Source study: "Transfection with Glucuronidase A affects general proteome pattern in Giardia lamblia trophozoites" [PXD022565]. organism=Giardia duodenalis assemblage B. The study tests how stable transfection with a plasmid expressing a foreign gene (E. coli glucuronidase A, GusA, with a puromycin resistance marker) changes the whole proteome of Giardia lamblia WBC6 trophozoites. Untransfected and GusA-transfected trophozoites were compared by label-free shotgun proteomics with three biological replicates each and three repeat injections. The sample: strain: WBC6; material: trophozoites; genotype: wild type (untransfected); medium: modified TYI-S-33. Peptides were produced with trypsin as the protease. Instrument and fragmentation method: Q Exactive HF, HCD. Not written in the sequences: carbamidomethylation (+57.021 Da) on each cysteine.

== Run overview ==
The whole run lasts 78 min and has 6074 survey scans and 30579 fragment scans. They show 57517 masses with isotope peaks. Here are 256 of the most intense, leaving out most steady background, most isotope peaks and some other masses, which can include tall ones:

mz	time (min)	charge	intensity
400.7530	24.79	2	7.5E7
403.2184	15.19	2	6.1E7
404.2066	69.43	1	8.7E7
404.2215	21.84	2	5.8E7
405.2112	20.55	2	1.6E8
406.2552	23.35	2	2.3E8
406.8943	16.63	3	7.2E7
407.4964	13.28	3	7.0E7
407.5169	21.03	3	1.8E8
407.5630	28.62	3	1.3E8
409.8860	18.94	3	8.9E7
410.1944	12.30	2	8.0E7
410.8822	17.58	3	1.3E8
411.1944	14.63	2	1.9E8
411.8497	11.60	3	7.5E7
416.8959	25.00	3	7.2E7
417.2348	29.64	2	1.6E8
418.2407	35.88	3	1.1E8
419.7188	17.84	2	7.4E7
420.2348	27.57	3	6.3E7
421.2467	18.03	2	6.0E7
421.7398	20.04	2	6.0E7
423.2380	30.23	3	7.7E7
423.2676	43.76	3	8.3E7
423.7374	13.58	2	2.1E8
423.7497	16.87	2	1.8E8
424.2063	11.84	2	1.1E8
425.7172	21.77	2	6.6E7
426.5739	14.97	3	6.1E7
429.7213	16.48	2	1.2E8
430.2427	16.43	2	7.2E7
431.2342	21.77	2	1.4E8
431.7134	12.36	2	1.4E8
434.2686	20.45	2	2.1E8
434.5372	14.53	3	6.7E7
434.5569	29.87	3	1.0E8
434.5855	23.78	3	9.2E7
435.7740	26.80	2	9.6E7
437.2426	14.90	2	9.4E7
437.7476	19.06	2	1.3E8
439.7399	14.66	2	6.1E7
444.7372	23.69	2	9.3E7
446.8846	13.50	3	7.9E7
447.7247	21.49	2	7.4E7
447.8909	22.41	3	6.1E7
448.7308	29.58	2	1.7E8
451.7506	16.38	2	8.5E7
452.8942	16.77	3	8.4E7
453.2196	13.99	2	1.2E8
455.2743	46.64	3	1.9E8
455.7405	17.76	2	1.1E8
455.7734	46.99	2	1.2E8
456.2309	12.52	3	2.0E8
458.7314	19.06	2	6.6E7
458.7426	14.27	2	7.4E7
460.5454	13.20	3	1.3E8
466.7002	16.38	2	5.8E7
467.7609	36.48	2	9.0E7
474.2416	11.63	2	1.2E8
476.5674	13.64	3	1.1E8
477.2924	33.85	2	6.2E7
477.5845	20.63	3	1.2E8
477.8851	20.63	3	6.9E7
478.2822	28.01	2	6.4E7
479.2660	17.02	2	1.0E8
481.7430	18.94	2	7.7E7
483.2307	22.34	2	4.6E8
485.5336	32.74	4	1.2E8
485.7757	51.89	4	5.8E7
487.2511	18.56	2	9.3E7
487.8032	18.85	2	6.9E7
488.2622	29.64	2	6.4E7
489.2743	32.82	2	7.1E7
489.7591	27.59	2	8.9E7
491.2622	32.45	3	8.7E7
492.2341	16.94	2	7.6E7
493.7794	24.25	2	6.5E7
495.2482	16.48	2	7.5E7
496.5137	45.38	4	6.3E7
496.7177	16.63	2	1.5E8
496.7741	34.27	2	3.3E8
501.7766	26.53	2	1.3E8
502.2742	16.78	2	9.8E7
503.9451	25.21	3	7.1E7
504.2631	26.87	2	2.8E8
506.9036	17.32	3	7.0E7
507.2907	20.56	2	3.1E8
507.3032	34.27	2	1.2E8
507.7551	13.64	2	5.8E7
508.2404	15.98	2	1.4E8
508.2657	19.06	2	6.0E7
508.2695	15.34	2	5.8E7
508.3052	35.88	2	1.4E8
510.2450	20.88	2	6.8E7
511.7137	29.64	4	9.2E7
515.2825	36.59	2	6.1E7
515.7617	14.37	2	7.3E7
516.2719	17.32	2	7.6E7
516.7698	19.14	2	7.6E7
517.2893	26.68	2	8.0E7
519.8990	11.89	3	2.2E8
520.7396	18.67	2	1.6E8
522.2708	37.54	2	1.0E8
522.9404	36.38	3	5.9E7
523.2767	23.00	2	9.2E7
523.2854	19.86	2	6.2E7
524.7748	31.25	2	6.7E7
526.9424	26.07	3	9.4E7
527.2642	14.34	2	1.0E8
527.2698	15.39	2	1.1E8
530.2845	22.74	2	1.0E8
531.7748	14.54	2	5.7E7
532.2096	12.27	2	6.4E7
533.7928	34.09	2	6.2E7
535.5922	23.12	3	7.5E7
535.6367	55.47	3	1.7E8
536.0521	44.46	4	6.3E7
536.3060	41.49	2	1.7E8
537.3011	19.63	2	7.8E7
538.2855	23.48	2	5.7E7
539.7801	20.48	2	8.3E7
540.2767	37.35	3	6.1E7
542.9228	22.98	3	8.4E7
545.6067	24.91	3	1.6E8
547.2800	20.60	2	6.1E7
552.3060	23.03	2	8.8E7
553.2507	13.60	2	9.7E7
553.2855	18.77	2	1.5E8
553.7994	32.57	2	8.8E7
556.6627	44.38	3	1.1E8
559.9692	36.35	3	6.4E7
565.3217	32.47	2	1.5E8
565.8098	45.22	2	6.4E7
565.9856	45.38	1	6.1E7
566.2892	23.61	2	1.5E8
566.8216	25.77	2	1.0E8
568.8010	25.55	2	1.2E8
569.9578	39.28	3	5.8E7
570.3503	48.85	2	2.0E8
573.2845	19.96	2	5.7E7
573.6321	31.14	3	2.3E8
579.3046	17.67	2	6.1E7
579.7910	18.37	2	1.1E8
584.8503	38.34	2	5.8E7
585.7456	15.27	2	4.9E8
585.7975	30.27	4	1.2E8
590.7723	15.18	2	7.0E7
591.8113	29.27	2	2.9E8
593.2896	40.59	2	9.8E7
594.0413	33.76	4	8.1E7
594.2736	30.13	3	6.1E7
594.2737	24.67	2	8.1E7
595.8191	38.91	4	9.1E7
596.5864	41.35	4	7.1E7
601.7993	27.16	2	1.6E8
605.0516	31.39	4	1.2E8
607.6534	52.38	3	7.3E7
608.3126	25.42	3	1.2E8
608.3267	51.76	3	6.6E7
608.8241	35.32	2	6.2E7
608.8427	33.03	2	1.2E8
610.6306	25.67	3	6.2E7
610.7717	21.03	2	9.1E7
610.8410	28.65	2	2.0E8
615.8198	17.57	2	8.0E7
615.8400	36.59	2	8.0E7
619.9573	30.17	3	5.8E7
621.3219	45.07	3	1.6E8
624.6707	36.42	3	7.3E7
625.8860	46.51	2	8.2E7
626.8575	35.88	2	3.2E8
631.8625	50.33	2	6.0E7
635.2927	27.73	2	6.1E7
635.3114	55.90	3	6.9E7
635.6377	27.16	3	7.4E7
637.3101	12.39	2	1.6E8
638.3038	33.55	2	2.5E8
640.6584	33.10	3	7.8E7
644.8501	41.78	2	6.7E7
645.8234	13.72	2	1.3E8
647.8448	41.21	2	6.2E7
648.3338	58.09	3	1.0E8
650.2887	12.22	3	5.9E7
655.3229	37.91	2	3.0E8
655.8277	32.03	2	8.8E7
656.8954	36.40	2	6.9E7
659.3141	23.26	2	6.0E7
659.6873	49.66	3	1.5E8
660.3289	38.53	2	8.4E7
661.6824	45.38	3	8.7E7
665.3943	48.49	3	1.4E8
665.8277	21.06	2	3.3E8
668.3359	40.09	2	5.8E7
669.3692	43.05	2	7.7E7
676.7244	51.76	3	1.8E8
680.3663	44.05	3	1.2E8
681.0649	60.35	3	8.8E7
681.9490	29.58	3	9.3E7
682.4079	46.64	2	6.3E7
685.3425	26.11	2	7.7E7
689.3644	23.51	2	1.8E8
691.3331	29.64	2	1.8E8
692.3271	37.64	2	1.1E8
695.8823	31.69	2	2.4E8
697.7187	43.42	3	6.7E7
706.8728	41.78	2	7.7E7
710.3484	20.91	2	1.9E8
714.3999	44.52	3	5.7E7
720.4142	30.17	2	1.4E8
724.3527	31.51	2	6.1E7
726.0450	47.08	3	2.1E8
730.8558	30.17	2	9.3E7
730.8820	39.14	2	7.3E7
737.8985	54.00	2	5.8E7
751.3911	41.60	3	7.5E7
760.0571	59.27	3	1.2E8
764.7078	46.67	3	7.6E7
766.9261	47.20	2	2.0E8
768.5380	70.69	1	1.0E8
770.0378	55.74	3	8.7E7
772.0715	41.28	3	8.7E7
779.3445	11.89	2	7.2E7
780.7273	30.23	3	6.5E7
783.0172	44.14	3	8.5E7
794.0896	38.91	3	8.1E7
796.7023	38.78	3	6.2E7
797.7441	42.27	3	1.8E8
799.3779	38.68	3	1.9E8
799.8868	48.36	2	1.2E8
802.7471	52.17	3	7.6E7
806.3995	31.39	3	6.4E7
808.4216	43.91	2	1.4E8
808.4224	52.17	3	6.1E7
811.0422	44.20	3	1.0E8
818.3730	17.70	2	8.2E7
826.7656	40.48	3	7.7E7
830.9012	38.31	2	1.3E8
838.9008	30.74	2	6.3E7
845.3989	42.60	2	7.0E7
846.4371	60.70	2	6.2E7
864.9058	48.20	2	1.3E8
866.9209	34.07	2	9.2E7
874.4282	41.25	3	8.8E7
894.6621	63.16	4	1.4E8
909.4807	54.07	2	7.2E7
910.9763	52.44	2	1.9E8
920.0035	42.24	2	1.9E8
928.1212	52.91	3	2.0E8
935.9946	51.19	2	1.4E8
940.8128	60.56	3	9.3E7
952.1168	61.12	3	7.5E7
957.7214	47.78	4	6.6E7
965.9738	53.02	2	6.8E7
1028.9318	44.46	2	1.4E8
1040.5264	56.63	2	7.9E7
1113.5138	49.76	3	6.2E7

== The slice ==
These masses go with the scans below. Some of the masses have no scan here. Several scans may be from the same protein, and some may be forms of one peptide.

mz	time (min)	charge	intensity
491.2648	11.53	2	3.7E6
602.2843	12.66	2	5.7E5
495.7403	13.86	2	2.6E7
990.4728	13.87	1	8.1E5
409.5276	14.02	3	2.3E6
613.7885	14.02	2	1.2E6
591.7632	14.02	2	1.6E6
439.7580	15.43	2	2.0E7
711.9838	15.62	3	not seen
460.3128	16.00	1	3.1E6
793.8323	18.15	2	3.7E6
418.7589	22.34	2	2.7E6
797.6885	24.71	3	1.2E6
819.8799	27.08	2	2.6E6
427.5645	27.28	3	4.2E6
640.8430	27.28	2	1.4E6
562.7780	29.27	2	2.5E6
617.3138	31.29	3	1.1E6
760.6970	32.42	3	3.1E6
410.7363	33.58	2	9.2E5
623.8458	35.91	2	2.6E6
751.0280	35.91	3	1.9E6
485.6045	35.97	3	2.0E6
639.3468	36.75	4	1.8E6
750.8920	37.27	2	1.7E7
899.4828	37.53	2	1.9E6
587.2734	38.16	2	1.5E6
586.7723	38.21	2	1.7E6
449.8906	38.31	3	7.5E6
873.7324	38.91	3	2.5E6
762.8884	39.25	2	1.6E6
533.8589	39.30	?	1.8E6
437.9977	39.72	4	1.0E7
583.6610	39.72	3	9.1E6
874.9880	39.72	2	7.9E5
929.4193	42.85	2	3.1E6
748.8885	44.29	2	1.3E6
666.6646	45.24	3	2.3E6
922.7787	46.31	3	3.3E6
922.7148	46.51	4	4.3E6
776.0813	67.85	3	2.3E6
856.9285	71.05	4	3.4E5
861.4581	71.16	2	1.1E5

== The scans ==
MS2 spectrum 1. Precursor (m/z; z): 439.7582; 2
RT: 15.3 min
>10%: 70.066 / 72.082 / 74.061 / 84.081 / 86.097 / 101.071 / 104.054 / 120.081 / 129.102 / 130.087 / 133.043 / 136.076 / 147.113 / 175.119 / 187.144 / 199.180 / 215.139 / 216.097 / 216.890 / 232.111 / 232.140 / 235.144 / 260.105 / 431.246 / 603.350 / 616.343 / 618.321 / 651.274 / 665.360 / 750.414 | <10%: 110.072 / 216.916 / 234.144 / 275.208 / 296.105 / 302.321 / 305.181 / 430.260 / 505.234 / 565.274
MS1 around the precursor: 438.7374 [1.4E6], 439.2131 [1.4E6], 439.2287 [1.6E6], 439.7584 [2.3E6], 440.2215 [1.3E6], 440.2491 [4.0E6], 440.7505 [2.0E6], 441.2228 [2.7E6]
Fragment ions:
  147.113 y1
  305.181 y3
  603.350 y6
  750.414 y7
  129.102 y1-H2O
  130.087 y1-NH3
  431.246 prec-NH3++
  74.061 imm. T
  84.081 imm. K-NH3
  86.097 imm. L/I
  120.081 imm. F
Possible peptides: {"KFANIGTK": "near certain"}

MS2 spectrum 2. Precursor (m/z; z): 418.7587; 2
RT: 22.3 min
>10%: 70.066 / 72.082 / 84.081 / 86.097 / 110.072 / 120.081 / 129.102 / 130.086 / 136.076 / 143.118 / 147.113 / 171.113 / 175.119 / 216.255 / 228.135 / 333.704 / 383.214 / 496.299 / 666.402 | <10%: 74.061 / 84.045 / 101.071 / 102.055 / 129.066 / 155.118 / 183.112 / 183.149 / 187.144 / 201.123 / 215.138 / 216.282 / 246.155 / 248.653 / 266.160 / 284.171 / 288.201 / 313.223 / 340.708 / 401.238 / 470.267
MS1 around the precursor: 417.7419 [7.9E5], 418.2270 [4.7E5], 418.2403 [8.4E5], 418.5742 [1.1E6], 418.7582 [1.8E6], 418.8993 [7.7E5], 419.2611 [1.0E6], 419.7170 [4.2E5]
Fragment ions:
  175.119 y1
  246.155 y2
  383.214 y3
  496.299 y4
  248.653 y4++
  666.402 y6
  333.704 y6++
  171.113 b2
  228.135 b3
  143.118 a2
  86.097 imm. L/I
  110.072 imm. H
Possible peptides: {"GLGLIHAR": "near certain"}

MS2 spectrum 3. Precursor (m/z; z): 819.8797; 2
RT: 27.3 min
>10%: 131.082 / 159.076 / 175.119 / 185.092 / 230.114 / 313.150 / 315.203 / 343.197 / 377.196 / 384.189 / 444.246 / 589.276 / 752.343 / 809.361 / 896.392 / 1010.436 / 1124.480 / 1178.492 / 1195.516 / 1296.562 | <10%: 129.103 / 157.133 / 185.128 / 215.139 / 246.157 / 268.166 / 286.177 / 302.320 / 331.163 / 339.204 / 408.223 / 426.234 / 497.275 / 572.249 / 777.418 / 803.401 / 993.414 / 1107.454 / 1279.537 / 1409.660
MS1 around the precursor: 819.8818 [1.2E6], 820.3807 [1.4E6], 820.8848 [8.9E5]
Fragment ions:
  175.119 y1
  246.157 y2
  377.196 y3
  589.276 y5
  752.343 y6
  809.361 y7
  896.392 y8
  1010.436 y9
  1124.480 y10
  1195.516 y11
  1296.562 y12
  1409.660 y13
  159.076 b2
  230.114 b3
  343.197 b4
  444.246 b5
  572.249 y5-NH3
  993.414 y9-NH3
  1107.454 y10-NH3
  1178.492 y11-NH3
  1279.537 y12-NH3
  426.234 b5-H2O
  497.275 b6-H2O
  131.082 a2
  315.203 a4
  157.133 internal AL-CO
  185.128 internal AL
  215.139 internal LT
  268.166 internal ALT-H2O
  286.177 internal ALT
Possible peptides: {"SAALTANNSGYPDMAR": "near certain"}

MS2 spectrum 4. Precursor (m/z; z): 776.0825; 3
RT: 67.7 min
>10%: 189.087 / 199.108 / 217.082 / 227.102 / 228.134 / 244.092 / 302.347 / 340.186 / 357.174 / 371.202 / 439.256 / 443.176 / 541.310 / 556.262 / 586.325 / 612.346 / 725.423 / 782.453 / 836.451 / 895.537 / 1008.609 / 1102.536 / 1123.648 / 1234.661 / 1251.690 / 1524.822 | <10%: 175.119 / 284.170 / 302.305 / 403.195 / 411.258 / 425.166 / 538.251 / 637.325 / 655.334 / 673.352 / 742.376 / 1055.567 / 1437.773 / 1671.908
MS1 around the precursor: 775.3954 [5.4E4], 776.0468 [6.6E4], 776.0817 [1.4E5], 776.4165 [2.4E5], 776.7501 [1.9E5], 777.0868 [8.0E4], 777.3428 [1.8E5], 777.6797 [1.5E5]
Fragment ions:
  284.170 y2
  371.202 y3
  541.310 y5
  612.346 y6
  725.423 y7
  782.453 y8
  895.537 y9
  1008.609 y10
  1123.648 y11
  1251.690 y12
  1524.822 y15
  1671.908 y16
  836.451 y16++
  1055.567 y20++
  217.082 b2
  443.176 b4
  556.262 b5
  655.334 b6
  1234.661 y12-NH3
  425.166 b4-H2O
  538.251 b5-H2O
  637.325 b6-H2O
  189.087 a2
  199.108 internal TP
  227.102 internal PE
  228.134 internal VQ
  244.092 internal QD
  340.186 internal PEL
  357.174 internal QDL
  439.256 internal PELV
  586.325 internal PELVF
  673.352 internal PELVFS
Possible peptides: {"DTPELVFSSVQDLLGIAGLSHK": "near certain"}

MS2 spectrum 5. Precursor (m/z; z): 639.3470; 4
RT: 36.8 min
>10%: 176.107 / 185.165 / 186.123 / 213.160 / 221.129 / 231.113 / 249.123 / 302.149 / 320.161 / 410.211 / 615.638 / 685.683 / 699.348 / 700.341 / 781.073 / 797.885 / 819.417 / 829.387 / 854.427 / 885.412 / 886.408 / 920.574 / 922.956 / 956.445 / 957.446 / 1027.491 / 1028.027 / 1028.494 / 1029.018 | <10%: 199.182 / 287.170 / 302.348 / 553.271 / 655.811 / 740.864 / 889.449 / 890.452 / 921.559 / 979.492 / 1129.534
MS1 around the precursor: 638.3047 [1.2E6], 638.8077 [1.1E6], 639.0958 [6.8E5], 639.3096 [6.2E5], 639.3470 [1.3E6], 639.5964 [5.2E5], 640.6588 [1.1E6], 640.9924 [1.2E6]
Fragment ions:
  819.417 y6
  410.211 y6++
  655.811 y10++
  740.864 y12++
  797.885 y13++
  854.427 y14++
  922.956 y15++
  615.638 y15+++
  979.492 y16++
  1028.027 y17++
  685.683 y17+++
  781.073 y20+++
  213.160 b2
  185.165 a2
  287.170 internal TGK
Possible peptides: {"LVTGKPIHINAVVYNDMEEVRR via the M+1 peak": "very likely"}

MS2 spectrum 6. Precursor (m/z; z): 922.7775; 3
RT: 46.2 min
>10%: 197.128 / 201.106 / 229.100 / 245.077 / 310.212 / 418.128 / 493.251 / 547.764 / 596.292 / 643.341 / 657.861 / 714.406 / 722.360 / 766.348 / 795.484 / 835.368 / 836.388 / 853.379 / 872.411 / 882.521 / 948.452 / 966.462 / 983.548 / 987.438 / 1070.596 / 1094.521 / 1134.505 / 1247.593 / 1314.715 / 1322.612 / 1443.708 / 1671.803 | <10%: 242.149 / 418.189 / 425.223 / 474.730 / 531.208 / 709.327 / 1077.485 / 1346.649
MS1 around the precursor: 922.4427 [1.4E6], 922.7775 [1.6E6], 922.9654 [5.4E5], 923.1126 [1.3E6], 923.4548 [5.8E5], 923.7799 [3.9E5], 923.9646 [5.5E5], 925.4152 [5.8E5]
Fragment ions:
  643.341 y5
  872.411 y7
  987.438 y8
  1134.505 y9
  1247.593 y10
  1346.649 y11
  1443.708 y12
  722.360 y12++
  1671.803 y14
  493.251 b5
  709.327 b7
  766.348 b8
  853.379 b9
  966.462 b10
  1094.521 b11
  547.764 b11++
  596.292 b12++
  1322.612 b13
  835.368 b9-H2O
  418.189 b9-H2O++
  948.452 b10-H2O
  474.730 b10-H2O++
  1077.485 b11-NH3
  197.128 internal PV
  201.106 internal PM-CO
  229.100 internal PM
  242.149 internal IQ
  310.212 internal PVL
  425.223 internal PMPV
Possible peptides: {"AGHNLSEGSIQPMPVLFDNDPELER via the M+1 peak": "near certain"}

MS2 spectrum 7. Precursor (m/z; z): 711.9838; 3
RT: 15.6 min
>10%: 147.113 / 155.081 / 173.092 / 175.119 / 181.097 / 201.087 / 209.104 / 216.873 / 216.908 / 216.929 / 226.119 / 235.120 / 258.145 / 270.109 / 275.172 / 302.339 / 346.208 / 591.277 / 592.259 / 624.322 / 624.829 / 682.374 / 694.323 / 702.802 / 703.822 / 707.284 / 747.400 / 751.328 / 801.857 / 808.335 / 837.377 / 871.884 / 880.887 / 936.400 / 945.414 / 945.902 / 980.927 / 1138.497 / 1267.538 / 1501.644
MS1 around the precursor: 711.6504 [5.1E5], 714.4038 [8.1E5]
Fragment ions:
  147.113 y1
  275.172 y2
  346.208 y3
  747.400 y7
  1138.497 y10
  1267.538 y11
  702.802 y12++
  1501.644 y13
  751.328 y13++
  801.857 y14++
  837.377 y15++
  880.887 y16++
  945.414 y17++
  980.927 y18++
  173.092 b2
  258.145 y2-NH3
  871.884 y16-H2O++
  936.400 y17-H2O++
  155.081 b2-H2O
  226.119 b3-H2O
  201.087 internal AE
  235.120 internal PH
Possible peptides: {"ATAESATPHECACSTNVAQK via the M+1 peak": "near certain"}

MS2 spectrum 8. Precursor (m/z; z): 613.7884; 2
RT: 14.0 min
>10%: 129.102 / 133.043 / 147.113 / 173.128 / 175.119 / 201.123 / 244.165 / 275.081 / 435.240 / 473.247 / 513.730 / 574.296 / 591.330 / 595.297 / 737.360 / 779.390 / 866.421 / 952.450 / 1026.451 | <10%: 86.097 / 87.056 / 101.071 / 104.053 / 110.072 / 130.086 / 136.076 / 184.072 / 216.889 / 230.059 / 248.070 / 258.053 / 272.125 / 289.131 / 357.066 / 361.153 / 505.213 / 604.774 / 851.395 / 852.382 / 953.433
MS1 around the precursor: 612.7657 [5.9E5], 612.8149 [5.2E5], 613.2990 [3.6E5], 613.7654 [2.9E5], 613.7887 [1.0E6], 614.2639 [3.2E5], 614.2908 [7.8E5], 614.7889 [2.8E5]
Fragment ions:
  147.113 y1
  435.240 y3
  591.330 y5
  779.390 y7
  866.421 y8
  1026.451 y9
  513.730 y9++
  201.123 b2
  361.153 b3
  505.213 b5
  129.102 y1-H2O
  130.086 y1-NH3
  574.296 y5-NH3
  173.128 a2
  230.059 internal CS-H2O
  248.070 internal CS
  289.131 internal CK
  104.053 imm. M
  133.043 imm. C(cam)
Possible peptides: {"TVCSGMGVCKK": "near certain"}

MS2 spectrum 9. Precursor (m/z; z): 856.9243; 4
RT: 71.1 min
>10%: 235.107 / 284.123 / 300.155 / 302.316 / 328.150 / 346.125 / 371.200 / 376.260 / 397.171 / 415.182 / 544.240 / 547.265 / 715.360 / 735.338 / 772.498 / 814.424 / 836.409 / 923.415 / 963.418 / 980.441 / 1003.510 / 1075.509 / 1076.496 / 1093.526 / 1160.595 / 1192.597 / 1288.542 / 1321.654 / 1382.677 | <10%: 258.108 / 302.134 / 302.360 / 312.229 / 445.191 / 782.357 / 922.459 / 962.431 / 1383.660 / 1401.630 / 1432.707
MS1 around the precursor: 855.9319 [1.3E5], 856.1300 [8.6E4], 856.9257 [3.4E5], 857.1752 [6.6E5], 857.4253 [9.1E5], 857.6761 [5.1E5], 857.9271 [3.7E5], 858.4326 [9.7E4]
Fragment ions:
  371.200 y3
  735.338 y6
  923.415 y8
  980.441 y9
  1093.526 y10
  547.265 y10++
  1192.597 y11
  1003.510 y18++
  1160.595 y21++
  1382.677 y25++
  328.150 b3
  415.182 b4
  962.431 y9-H2O
  963.418 y9-NH3
  1075.509 y10-H2O
  1076.496 y10-NH3
  397.171 b4-H2O
  544.240 b5-H2O
  1401.630 b13-H2O
  300.155 a3
  235.107 internal SF
  258.108 internal EQ
  284.123 internal DVS-H2O
  302.134 internal DVS
  346.125 internal SEE
  445.191 internal VSEE
Possible peptides: {"[+42.0106]-ADVSFVSEEVNSIVKDTIEQVIGSTSYNHSK": "very likely"}

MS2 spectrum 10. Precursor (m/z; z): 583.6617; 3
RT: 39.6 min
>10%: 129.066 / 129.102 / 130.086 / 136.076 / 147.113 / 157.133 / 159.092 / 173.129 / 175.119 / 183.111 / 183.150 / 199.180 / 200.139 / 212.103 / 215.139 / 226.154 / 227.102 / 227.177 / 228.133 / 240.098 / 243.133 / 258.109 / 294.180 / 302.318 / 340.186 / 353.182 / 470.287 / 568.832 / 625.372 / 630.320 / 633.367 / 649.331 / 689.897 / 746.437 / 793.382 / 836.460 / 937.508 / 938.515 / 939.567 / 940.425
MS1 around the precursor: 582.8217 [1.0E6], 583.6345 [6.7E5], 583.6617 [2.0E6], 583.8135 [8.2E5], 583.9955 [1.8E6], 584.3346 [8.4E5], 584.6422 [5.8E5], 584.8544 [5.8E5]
Fragment ions:
  147.113 y1
  294.180 y2
  633.367 y5
  568.832 y9++
  625.372 y10++
  689.897 y11++
  746.437 y12++
  258.109 b2
  129.102 y1-H2O
  130.086 y1-NH3
  240.098 b2-H2O
  353.182 b3-H2O
  340.186 internal ELP
Possible peptides: {"EQIELPLRHPELFK": "near certain"}

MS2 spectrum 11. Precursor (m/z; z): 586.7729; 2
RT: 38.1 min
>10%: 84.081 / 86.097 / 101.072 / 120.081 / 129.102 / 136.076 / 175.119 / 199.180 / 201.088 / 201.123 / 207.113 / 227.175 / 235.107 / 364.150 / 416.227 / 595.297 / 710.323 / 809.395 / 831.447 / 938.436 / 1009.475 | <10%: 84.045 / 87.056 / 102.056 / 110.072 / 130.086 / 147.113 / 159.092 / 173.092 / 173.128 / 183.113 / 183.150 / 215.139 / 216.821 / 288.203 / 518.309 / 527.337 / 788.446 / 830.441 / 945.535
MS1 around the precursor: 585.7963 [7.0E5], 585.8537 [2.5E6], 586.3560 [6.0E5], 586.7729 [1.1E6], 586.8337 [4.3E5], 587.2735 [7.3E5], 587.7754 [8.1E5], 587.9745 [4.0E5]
Fragment ions:
  175.119 y1
  595.297 y4
  710.323 y5
  809.395 y6
  938.436 y7
  1009.475 y8
  235.107 b2
  364.150 b3
  207.113 a2
  173.092 internal AE-CO
  201.088 internal AE
  84.045 imm. E-H2O
  102.056 imm. E
  120.081 imm. F
  136.076 imm. Y
  159.092 imm. W
Possible peptides: {"YAEVDSFWR": "near certain"}

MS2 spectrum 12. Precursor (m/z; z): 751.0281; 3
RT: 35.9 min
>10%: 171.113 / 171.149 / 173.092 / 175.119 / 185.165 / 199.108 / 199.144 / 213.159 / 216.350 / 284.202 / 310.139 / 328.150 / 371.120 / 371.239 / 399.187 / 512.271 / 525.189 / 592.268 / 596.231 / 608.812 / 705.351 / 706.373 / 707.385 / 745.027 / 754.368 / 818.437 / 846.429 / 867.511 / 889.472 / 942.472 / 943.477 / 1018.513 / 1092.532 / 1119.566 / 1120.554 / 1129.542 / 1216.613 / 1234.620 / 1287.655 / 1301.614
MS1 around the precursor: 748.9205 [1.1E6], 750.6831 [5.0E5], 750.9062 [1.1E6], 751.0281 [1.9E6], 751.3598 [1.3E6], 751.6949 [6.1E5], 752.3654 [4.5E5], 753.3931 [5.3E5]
Fragment ions:
  1092.532 y9
  1234.620 y11
  754.368 y14++
  846.429 y16++
  1018.513 y20++
  371.120 b4-NH3
  745.027 prec-H2O+++
Possible peptides: {"QSDGATALMAAAANGHLQCVHK": "toss-up"}
Apparently also in the isolation window: VLAPTEAIISTNDR [z=2] - y1 175.119, b2 213.159, y5 592.268, y6 705.351, y7 818.437, y8 889.472, y10 1119.566, y11 1216.613, y12 1287.655

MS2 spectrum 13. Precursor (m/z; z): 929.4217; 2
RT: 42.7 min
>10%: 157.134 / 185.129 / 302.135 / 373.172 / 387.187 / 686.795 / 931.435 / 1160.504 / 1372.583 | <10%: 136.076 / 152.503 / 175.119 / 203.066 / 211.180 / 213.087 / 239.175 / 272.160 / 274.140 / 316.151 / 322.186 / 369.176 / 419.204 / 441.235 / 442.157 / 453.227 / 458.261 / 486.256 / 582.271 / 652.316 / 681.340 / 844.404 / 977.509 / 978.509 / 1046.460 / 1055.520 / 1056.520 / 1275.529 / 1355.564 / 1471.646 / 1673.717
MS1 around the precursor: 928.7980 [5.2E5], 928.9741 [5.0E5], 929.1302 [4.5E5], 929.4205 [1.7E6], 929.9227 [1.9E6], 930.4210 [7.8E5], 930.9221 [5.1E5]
Fragment ions:
  175.119 y1
  322.186 y2
  453.227 y3
  582.271 y4
  681.340 y5
  844.404 y6
  931.435 y7
  1046.460 y8
  1160.504 y9
  1275.529 y10
  1372.583 y11
  686.795 y11++
  1471.646 y12
  1673.717 y14
  185.129 b2
  272.160 b3
  387.187 b4
  486.256 b5
  1355.564 y11-NH3
  369.176 b4-H2O
  157.134 a2
  458.261 a5
  203.066 internal SD
  213.087 internal PD
  302.135 internal SDV
  316.151 internal ISD
  442.157 internal PDND
  136.076 imm. Y
Possible peptides: {"AISDVPDNDSYVEMFR": "near certain"}

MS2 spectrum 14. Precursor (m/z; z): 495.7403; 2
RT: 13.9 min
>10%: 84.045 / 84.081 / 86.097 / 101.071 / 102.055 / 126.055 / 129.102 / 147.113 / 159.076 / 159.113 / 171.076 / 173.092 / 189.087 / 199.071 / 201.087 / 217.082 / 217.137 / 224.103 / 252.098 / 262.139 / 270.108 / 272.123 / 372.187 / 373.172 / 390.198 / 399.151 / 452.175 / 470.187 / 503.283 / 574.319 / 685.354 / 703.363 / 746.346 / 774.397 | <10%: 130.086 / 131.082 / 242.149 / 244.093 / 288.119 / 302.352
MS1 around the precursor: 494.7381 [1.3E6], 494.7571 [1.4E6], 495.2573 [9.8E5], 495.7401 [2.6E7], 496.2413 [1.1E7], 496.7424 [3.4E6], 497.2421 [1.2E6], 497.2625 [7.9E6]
Fragment ions:
  147.113 y1
  262.139 y2
  390.198 y3
  503.283 y4
  574.319 y5
  703.363 y6
  774.397 y7
  217.082 b2
  288.119 b3
  129.102 y1-H2O
  130.086 y1-NH3
  372.187 y3-H2O
  373.172 y3-NH3
  685.354 y6-H2O
  199.071 b2-H2O
  270.108 b3-H2O
  399.151 b4-H2O
  470.187 b5-H2O
  102.055 a1
  189.087 a2
  131.082 internal SA-CO
  159.076 internal SA
  173.092 internal AE-CO
  201.087 internal AE
  242.149 internal LQ
  244.093 internal QD
  272.123 internal AEA
  84.045 imm. E-H2O
  84.081 imm. K-NH3
  86.097 imm. L/I
  101.071 imm. Q
Possible peptides: {"ESAEALQDK": "near certain"}

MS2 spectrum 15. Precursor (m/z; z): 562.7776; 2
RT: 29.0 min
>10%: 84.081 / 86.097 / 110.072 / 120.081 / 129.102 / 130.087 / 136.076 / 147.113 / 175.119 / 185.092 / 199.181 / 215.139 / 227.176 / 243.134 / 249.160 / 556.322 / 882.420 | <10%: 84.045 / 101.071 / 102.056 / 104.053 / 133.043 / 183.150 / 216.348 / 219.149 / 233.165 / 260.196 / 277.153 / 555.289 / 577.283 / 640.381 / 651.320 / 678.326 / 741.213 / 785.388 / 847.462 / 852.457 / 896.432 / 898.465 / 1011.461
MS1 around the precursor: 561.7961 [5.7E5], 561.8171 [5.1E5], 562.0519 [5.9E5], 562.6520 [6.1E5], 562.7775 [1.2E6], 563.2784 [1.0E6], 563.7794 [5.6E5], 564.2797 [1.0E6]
Fragment ions:
  147.113 y1
  260.196 y2
  577.283 y5
  678.326 y6
  882.420 y8
  1011.461 y9
  243.134 b2
  129.102 y1-H2O
  130.087 y1-NH3
  215.139 a2
  84.045 imm. E-H2O
  84.081 imm. K-NH3
  86.097 imm. L/I
  102.056 imm. E
  120.081 imm. F
Possible peptides: {"IEGFTSDDLK": "near certain"}

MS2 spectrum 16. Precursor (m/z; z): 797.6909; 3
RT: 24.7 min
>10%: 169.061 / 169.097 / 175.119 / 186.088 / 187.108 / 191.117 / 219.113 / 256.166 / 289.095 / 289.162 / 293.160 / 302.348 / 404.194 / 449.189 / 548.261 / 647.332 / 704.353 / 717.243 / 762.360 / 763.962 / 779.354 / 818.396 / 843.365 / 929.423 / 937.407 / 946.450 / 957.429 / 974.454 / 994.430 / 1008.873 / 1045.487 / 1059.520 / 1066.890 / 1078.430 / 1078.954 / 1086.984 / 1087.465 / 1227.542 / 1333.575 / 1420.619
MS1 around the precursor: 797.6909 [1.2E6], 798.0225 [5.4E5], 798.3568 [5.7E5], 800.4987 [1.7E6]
Fragment ions:
  175.119 y1
  289.162 y3
  449.189 y4
  548.261 y5
  647.332 y6
  704.353 y7
  818.396 y8
  946.450 y9
  1059.520 y10
  1420.619 y13
  779.354 y14++
  937.407 y17++
  994.430 y18++
  1086.984 y20++
  219.113 b2
  404.194 b4
  929.423 y9-NH3
  191.117 a2
  186.088 internal GQ
  256.166 internal GVV
Possible peptides: {"FAGQNGCVHSNCIQNGVVCGGR": "near certain"}

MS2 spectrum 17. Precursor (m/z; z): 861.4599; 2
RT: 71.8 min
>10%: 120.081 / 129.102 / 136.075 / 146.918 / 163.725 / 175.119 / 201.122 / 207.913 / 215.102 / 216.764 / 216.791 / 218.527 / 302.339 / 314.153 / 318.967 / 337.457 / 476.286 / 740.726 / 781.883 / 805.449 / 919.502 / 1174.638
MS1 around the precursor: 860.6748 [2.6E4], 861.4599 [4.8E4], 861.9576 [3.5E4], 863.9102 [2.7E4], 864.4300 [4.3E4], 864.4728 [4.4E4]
Fragment ions:
  175.119 y1
  476.286 y4
  805.449 y7
  1174.638 y11
  215.102 b2
  120.081 imm. F
Possible peptides: {"DVFSVGAQIDTISITR": "very likely"}

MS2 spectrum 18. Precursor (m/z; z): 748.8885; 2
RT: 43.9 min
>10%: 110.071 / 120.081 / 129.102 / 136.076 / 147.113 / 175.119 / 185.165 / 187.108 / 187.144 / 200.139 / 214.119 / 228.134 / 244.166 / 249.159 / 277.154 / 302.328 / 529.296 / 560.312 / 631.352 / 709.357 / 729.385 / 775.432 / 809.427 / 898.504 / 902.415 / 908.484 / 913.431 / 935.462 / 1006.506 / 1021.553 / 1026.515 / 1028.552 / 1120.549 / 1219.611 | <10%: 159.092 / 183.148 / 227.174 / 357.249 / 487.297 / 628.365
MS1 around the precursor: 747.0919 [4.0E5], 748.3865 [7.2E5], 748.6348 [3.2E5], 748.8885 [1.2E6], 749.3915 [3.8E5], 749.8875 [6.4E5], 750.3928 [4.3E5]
Fragment ions:
  147.113 y1
  244.166 y2
  357.249 y3
  529.296 y5
  628.365 y6
  775.432 y7
  935.462 y8
  1006.506 y9
  1120.549 y10
  1219.611 y11
  277.154 b2
  129.102 y1-H2O
  249.159 a2
  214.119 internal VN
  120.081 imm. F
  136.076 imm. Y
Possible peptides: {"YIVNACFVGDLPK via the M+1 peak": "near certain"}

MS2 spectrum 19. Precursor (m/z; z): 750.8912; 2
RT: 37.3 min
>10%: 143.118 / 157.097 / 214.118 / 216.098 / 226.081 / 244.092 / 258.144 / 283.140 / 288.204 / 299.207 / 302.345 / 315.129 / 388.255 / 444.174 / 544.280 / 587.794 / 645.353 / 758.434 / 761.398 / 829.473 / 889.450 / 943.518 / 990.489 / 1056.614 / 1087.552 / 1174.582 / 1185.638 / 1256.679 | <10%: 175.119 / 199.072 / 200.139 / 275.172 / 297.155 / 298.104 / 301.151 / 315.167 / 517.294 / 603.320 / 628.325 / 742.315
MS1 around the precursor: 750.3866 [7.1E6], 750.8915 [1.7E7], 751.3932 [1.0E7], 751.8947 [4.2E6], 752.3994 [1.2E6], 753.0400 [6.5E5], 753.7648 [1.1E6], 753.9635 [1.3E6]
Fragment ions:
  175.119 y1
  288.204 y2
  603.320 y4
  761.398 y6
  889.450 y7
  990.489 y8
  1087.552 y9
  544.280 y9++
  1174.582 y10
  587.794 y10++
  157.097 b2
  214.118 b3
  258.144 internal GIS
  315.167 internal GGIS
Possible peptides: {"VGGISPTQSAWEIR": "near certain"}
Apparently also in the isolation window: NEAELNALQELQK [z=2] - b2 244.092, y2 275.172, b3 315.129, y3 388.255, b4 444.174, y4 517.294, y5 645.353, y6 758.434, y7 829.473, y8 943.518, y10 1185.638, y11 1256.679

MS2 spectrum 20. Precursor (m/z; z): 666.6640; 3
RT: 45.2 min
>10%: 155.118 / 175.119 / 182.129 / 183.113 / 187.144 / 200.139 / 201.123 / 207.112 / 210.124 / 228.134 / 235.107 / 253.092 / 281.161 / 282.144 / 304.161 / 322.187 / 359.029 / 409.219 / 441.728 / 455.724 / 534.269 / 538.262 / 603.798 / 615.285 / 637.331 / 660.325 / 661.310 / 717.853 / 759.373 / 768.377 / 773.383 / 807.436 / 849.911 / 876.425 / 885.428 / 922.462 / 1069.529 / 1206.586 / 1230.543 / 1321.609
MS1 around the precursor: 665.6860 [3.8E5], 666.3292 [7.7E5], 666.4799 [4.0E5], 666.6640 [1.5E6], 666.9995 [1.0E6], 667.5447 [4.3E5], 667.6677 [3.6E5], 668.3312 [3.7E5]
Fragment ions:
  175.119 y1
  409.219 y3
  538.262 y4
  637.331 y5
  807.436 y7
  922.462 y8
  1069.529 y9
  1206.586 y10
  603.798 y10++
  1321.609 y11
  661.310 y11++
  717.853 y12++
  768.377 y13++
  849.911 y14++
  885.428 y15++
  228.134 b2
  759.373 y13-H2O++
  876.425 y15-H2O++
  210.124 b2-H2O
  281.161 b3-H2O
  282.144 b3-NH3
  773.383 b7-H2O
  455.724 b8-H2O++
  1230.543 b11-NH3
  615.285 b11-H2O++
  200.139 a2
  660.325 prec-H2O+++
  207.112 internal AY-CO
  235.107 internal AY
  253.092 internal DH
Possible peptides: {"QVAYTLDHFDGLVEAYR via the M+1 peak": "near certain"}

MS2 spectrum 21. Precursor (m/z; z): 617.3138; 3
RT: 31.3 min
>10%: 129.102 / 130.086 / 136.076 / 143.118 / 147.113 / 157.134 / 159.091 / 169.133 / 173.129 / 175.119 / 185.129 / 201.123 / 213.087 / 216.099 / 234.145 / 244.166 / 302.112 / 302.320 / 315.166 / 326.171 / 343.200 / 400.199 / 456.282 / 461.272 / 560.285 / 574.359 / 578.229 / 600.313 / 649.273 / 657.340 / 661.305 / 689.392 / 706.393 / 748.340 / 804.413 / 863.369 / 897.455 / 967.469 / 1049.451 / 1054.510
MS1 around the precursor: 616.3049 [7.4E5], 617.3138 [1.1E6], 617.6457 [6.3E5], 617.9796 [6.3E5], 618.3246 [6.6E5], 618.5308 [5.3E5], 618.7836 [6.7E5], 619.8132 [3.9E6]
Fragment ions:
  147.113 y1
  234.145 y2
  461.272 y5
  574.359 y6
  689.392 y7
  804.413 y8
  967.469 y9
  1054.510 y10
  456.282 b4
  129.102 y1-H2O
  130.086 y1-NH3
  326.171 b6-NH3++
  201.123 a2
  315.166 internal GGLS
  343.200 internal DKV
  136.076 imm. Y
Possible peptides: {"LDKVPDQSYDDIGGLSK": "near certain"}
Apparently also in the isolation window: LAWDVANCER [z=2] - y1 175.119, b2 185.129, y5 649.273, y6 748.340, y7 863.369, y8 1049.451

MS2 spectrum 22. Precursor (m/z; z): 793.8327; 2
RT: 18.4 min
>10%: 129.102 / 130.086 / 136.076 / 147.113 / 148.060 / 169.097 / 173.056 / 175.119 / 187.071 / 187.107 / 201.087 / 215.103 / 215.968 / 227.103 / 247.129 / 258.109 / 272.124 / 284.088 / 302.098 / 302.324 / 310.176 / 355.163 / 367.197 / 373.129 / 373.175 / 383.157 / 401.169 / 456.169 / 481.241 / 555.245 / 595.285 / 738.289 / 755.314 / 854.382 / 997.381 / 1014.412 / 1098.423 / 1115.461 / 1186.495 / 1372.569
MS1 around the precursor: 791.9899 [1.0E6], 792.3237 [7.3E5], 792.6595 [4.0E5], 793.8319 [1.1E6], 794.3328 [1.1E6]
Fragment ions:
  147.113 y1
  310.176 y2
  367.197 y3
  481.241 y4
  595.285 y5
  755.314 y6
  854.382 y7
  1014.412 y8
  1115.461 y9
  1186.495 y10
  1372.569 y12
  215.103 b2
  272.124 b3
  401.169 b4
  129.102 y1-H2O
  130.086 y1-NH3
  738.289 y6-NH3
  997.381 y8-NH3
  383.157 b4-H2O
  555.245 b6-H2O
  187.107 a2
  173.056 internal DG
  187.071 internal GE
  201.087 internal EA
  258.109 internal GEA
  284.088 internal DGE-H2O
  302.098 internal DGE
  136.076 imm. Y
Possible peptides: {"VDGEATCVCNNGYK": "near certain"}

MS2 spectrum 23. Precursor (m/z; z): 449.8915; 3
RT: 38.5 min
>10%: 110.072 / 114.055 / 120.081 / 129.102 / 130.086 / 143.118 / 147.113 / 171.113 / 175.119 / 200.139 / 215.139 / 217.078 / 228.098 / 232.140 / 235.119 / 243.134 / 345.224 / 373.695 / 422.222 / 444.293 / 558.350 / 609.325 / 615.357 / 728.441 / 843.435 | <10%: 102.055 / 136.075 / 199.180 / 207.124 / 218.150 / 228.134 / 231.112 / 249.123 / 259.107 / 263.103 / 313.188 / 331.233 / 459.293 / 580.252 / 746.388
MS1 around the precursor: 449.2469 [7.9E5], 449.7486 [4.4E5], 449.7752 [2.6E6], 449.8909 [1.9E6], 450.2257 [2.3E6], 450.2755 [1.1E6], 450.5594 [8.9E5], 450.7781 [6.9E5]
Fragment ions:
  147.113 y1
  609.325 y5
  746.388 y6
  373.695 y6++
  843.435 y7
  422.222 y7++
  243.134 b2
  129.102 y1-H2O
  130.086 y1-NH3
  215.139 a2
  102.055 imm. E
  110.072 imm. H
  120.081 imm. F
Possible peptides: {"LEFDPHEFSVK": "near certain"}

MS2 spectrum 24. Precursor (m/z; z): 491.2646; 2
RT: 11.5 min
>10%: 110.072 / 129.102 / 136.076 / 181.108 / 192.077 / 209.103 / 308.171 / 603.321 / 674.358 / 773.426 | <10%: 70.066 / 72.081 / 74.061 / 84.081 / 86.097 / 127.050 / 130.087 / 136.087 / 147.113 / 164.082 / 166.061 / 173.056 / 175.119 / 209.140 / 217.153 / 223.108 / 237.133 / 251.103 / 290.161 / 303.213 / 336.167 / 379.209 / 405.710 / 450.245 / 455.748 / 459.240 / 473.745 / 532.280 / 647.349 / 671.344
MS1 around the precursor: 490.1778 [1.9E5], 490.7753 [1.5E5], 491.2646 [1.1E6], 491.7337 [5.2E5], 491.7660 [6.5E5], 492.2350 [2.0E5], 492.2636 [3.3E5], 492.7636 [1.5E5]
Fragment ions:
  175.119 y1
  532.280 y5
  603.321 y6
  674.358 y7
  773.426 y8
  455.748 y9++
  209.103 b2
  308.171 b3
  379.209 b4
  450.245 b5
  290.161 b3-H2O
  181.108 a2
  209.140 internal HV-CO
  237.133 internal HV
  72.081 imm. V
  74.061 imm. T
  110.072 imm. H
Possible peptides: {"AHVAAGAQTR": "near certain"}

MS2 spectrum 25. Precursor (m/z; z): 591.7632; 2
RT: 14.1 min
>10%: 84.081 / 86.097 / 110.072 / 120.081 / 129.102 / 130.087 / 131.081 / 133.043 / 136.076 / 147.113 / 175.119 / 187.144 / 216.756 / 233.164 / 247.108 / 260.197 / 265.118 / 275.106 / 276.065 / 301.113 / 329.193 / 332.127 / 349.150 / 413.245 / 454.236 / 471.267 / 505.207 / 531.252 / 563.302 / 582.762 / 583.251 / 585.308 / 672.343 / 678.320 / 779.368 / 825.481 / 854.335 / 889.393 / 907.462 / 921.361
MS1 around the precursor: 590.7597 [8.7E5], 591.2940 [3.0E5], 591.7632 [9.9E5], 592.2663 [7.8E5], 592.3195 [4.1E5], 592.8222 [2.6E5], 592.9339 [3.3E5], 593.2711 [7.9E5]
Fragment ions:
  175.119 y1
  329.193 y3
  531.252 y5
  678.320 y6
  779.368 y7
  907.462 y8
  454.236 y8++
  276.065 b2
  505.207 b4
  854.335 b7
  133.043 a1
  582.762 prec-H2O++
  583.251 prec-NH3++
  84.081 imm. K-NH3
  120.081 imm. F
Possible peptides: {"CDKTFSDGPR": "near certain"}

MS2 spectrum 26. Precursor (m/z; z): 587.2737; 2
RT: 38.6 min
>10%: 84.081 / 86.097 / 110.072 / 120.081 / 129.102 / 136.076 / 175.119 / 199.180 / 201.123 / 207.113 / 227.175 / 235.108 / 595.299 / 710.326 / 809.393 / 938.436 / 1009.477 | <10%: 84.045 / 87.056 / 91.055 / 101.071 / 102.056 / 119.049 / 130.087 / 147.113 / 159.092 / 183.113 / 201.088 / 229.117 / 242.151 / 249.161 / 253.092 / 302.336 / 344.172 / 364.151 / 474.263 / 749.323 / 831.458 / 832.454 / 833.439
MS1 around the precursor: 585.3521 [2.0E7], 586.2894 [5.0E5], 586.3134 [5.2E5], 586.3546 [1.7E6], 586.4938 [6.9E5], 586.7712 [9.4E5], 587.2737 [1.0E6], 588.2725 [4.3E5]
Fragment ions:
  175.119 y1
  595.299 y4
  710.326 y5
  809.393 y6
  938.436 y7
  1009.477 y8
  235.108 b2
  364.151 b3
  344.172 y2-NH3
  207.113 a2
  201.088 internal AE
  201.123 internal EV-CO
  229.117 internal EV
  84.045 imm. E-H2O
  102.056 imm. E
  120.081 imm. F
  136.076 imm. Y
  159.092 imm. W
Possible peptides: {"YAEVDSFWR via the M+1 peak": "near certain"}

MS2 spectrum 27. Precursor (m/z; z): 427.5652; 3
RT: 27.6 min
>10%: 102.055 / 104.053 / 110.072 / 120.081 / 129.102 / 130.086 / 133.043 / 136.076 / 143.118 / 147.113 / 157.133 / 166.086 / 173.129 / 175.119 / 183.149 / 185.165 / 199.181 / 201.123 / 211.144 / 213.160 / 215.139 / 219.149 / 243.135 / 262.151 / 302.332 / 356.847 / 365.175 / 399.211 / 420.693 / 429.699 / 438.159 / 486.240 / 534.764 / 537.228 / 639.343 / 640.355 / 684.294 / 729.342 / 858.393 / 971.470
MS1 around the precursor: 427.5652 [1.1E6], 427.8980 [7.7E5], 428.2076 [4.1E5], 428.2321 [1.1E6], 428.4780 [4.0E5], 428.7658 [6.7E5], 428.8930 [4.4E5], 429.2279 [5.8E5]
Fragment ions:
  175.119 y1
  262.151 y2
  399.211 y3
  729.342 y6
  365.175 y6++
  858.393 y7
  429.699 y7++
  971.470 y8
  486.240 y8++
  534.764 y9++
  356.847 y9+++
  213.160 b2
  420.693 y7-H2O++
  185.165 a2
  102.055 imm. E
  110.072 imm. H
  133.043 imm. C(cam)
Possible peptides: {"LVPLEGCIHSR": "near certain"}

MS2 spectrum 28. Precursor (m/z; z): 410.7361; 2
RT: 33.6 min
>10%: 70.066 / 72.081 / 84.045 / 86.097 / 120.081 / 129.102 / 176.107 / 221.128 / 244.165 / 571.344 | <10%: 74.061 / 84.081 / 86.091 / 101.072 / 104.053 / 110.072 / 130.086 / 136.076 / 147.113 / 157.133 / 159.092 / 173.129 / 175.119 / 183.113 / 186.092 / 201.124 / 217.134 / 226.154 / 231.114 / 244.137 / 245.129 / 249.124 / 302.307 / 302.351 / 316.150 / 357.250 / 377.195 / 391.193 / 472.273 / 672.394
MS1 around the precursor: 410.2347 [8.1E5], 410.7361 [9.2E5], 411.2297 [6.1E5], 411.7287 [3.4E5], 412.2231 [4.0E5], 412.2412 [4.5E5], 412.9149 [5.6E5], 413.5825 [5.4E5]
Fragment ions: no assignments
Possible peptides: unknown

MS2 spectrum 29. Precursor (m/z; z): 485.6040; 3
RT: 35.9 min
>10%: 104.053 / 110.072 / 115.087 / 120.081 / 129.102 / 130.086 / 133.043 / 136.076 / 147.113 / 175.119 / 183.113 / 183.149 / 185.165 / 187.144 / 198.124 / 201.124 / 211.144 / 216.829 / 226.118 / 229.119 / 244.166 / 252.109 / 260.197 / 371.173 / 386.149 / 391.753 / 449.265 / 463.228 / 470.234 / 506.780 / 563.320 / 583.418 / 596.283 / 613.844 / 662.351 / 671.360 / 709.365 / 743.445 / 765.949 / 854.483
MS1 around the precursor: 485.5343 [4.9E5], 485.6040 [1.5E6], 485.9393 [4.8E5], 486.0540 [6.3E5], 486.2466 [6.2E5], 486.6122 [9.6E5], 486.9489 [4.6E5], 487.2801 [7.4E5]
Fragment ions:
  175.119 y1
  391.753 y7++
  449.265 y8++
  506.780 y9++
  563.320 y10++
  613.844 y11++
  671.360 y12++
  229.119 b2
  662.351 y12-H2O++
  201.124 a2
Possible peptides: {"IDTLDDALLRPGR": "near certain"}

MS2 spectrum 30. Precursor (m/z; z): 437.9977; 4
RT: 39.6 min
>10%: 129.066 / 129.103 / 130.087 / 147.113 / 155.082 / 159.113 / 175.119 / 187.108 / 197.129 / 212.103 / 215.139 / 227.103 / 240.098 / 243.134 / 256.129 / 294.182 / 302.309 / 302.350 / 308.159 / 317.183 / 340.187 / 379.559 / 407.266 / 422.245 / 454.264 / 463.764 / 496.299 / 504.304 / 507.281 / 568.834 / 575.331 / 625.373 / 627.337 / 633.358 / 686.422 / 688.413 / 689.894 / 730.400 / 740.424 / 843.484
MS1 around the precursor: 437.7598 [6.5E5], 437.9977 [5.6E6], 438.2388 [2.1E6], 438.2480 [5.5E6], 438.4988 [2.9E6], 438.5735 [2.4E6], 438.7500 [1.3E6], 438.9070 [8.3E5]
Same neutral mass as scan 10, at another charge and at about the same time. The peaks in common include scan 10's y1, y2, y5, y9++, y10++ and y11++.
Fragment ions:
  147.113 y1
  294.182 y2
  407.266 y3
  633.358 y5
  317.183 y5++
  463.764 y7++
  568.834 y9++
  379.559 y9+++
  625.373 y10++
  689.894 y11++
  129.103 y1-H2O
  130.087 y1-NH3
  240.098 b2-H2O
  340.187 internal ELP
  504.304 internal PLRH
  730.400 internal PLRHPE
Possible peptides: {"EQIELPLRHPELFK": "near certain"}

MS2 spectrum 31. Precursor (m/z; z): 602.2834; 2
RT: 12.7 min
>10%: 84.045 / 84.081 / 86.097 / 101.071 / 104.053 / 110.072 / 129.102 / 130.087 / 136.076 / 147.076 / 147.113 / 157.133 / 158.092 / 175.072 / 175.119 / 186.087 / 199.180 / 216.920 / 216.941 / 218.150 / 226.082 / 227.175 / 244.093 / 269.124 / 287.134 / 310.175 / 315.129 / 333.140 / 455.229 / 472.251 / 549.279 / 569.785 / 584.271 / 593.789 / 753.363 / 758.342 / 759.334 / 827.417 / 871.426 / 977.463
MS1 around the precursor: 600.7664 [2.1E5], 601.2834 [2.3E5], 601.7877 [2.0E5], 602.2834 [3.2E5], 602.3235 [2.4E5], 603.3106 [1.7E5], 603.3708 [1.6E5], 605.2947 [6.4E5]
Fragment ions:
  147.113 y1
  472.251 y4
  758.342 y7
  871.426 y8
  175.072 b2
  333.140 b4
  129.102 y1-H2O
  130.087 y1-NH3
  455.229 y4-NH3
  244.093 b3-H2O
  315.129 b4-H2O
  147.076 a2
  84.081 imm. K-NH3
  86.097 imm. L/I
Possible peptides: {"SSSALGNDPNNK": "very likely"}

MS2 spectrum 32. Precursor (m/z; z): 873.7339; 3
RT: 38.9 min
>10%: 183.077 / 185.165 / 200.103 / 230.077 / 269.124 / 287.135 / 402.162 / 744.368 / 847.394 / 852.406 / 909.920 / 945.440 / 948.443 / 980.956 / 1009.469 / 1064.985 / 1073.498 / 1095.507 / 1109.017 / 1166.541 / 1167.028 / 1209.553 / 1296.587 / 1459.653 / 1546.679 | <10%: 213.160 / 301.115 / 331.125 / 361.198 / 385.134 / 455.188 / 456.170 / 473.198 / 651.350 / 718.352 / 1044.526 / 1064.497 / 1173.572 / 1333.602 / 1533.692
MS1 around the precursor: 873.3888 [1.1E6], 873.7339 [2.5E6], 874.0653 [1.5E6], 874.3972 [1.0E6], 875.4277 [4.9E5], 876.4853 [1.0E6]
Fragment ions:
  651.350 y5
  744.368 y12++
  852.406 y14++
  909.920 y15++
  945.440 y16++
  980.956 y17++
  1009.469 y18++
  1073.498 y19++
  1109.017 y20++
  1166.541 y21++
  287.135 b3
  402.162 b4
  473.198 b5
  1064.497 y19-H2O++
  1064.985 y19-NH3++
  269.124 b3-H2O
  385.134 b4-NH3
  455.188 b5-H2O
  456.170 b5-NH3
  200.103 internal AQ
  230.077 internal ND
  301.115 internal NDA
  331.125 internal TND
Possible peptides: {"ATNDAQGAADTDITGMYRDELAYR via the M+1 peak": "very likely"}

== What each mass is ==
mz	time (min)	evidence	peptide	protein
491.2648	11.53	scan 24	AHVAAGAQTR	-
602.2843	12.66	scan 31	SSSALGNDPNNK	-
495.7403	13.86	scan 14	ESAEALQDK	-
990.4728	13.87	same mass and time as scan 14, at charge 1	ESAEALQDK	-
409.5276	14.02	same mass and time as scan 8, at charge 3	TVCSGMGVCKK	High cysteine membrane protein Group 2/ EGF family protein (A0A132NNR9)
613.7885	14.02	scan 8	TVCSGMGVCKK	High cysteine membrane protein Group 2/ EGF family protein (A0A132NNR9)
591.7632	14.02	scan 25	CDKTFSDGPR	-
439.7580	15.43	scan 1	KFANIGTK	-
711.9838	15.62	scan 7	ATAESATPHECACSTNVAQK via the M+1 peak	-
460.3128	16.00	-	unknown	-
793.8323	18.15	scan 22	VDGEATCVCNNGYK	High cysteine membrane protein Group 2/ EGF family protein (A0A132NNR9)
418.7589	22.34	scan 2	GLGLIHAR	-
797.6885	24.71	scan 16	FAGQNGCVHSNCIQNGVVCGGR	-
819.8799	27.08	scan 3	SAALTANNSGYPDMAR	Protein 21.1 (A0A132NNV4)
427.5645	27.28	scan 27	LVPLEGCIHSR	Protein 21.1 (A0A132NNV4)
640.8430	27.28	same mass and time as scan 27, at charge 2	LVPLEGCIHSR	Protein 21.1 (A0A132NNV4)
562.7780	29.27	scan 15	IEGFTSDDLK	-
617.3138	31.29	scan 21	LDKVPDQSYDDIGGLSK	26S protease regulatory subunit 8/ ATP-dependent (A0A132NVI9)
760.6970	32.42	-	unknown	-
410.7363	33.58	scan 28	unknown	-
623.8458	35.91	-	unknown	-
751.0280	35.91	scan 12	QSDGATALMAAAANGHLQCVHK (uncertain)	Protein 21.1 (A0A132NNV4), if the peptide is right
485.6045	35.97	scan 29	IDTLDDALLRPGR	26S protease regulatory subunit 8/ ATP-dependent (A0A132NVI9)
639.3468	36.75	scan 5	LVTGKPIHINAVVYNDMEEVRR via the M+1 peak	-
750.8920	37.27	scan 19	VGGISPTQSAWEIR	-
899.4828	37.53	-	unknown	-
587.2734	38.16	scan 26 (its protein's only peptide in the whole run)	YAEVDSFWR via the M+1 peak	Phospholipase B-like (A0A132NZK5) (rests on one peptide)
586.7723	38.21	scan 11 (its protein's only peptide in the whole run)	YAEVDSFWR	Phospholipase B-like (A0A132NZK5) (rests on one peptide)
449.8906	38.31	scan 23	LEFDPHEFSVK	-
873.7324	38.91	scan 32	ATNDAQGAADTDITGMYRDELAYR via the M+1 peak	-
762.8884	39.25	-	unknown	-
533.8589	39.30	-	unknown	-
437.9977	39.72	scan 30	EQIELPLRHPELFK	-
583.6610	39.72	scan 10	EQIELPLRHPELFK	-
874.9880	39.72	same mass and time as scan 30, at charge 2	EQIELPLRHPELFK	-
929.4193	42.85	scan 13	AISDVPDNDSYVEMFR	-
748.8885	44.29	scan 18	YIVNACFVGDLPK via the M+1 peak	-
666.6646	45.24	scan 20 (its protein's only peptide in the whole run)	QVAYTLDHFDGLVEAYR via the M+1 peak	Phospholipase B-like (A0A132NZK5) (rests on one peptide)
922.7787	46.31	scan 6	AGHNLSEGSIQPMPVLFDNDPELER via the M+1 peak	-
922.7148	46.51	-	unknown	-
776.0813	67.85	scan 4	DTPELVFSSVQDLLGIAGLSHK	-
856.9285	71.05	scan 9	[+42.0106]-ADVSFVSEEVNSIVKDTIEQVIGSTSYNHSK	-
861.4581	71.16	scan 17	DVFSVGAQIDTISITR	-

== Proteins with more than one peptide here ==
- Scans 3 and 27: 2 peptides of Protein 21.1 (QR46_4269, A0A132NNV4). These scans cover residues 160-175 and 611-621 of its 680 residues. Scan 12 may belong here too.
- Scans 8 and 22: 2 peptides of High cysteine membrane protein Group 2/ EGF family protein (QR46_4602, A0A132NNR9). These scans cover residues 494-507 and 725-735 of its 940 residues.
- Scans 11, 20 and 26: 2 peptides of Phospholipase B-like (QR46_0481, A0A132NZK5). These scans cover residues 128-153 of its 545 residues.
- Scans 21 and 29: 2 peptides of 26S protease regulatory subunit 8/ ATP-dependent (QR46_1913, A0A132NVI9). These scans cover residues 165-181 and 323-335 of its 432 residues.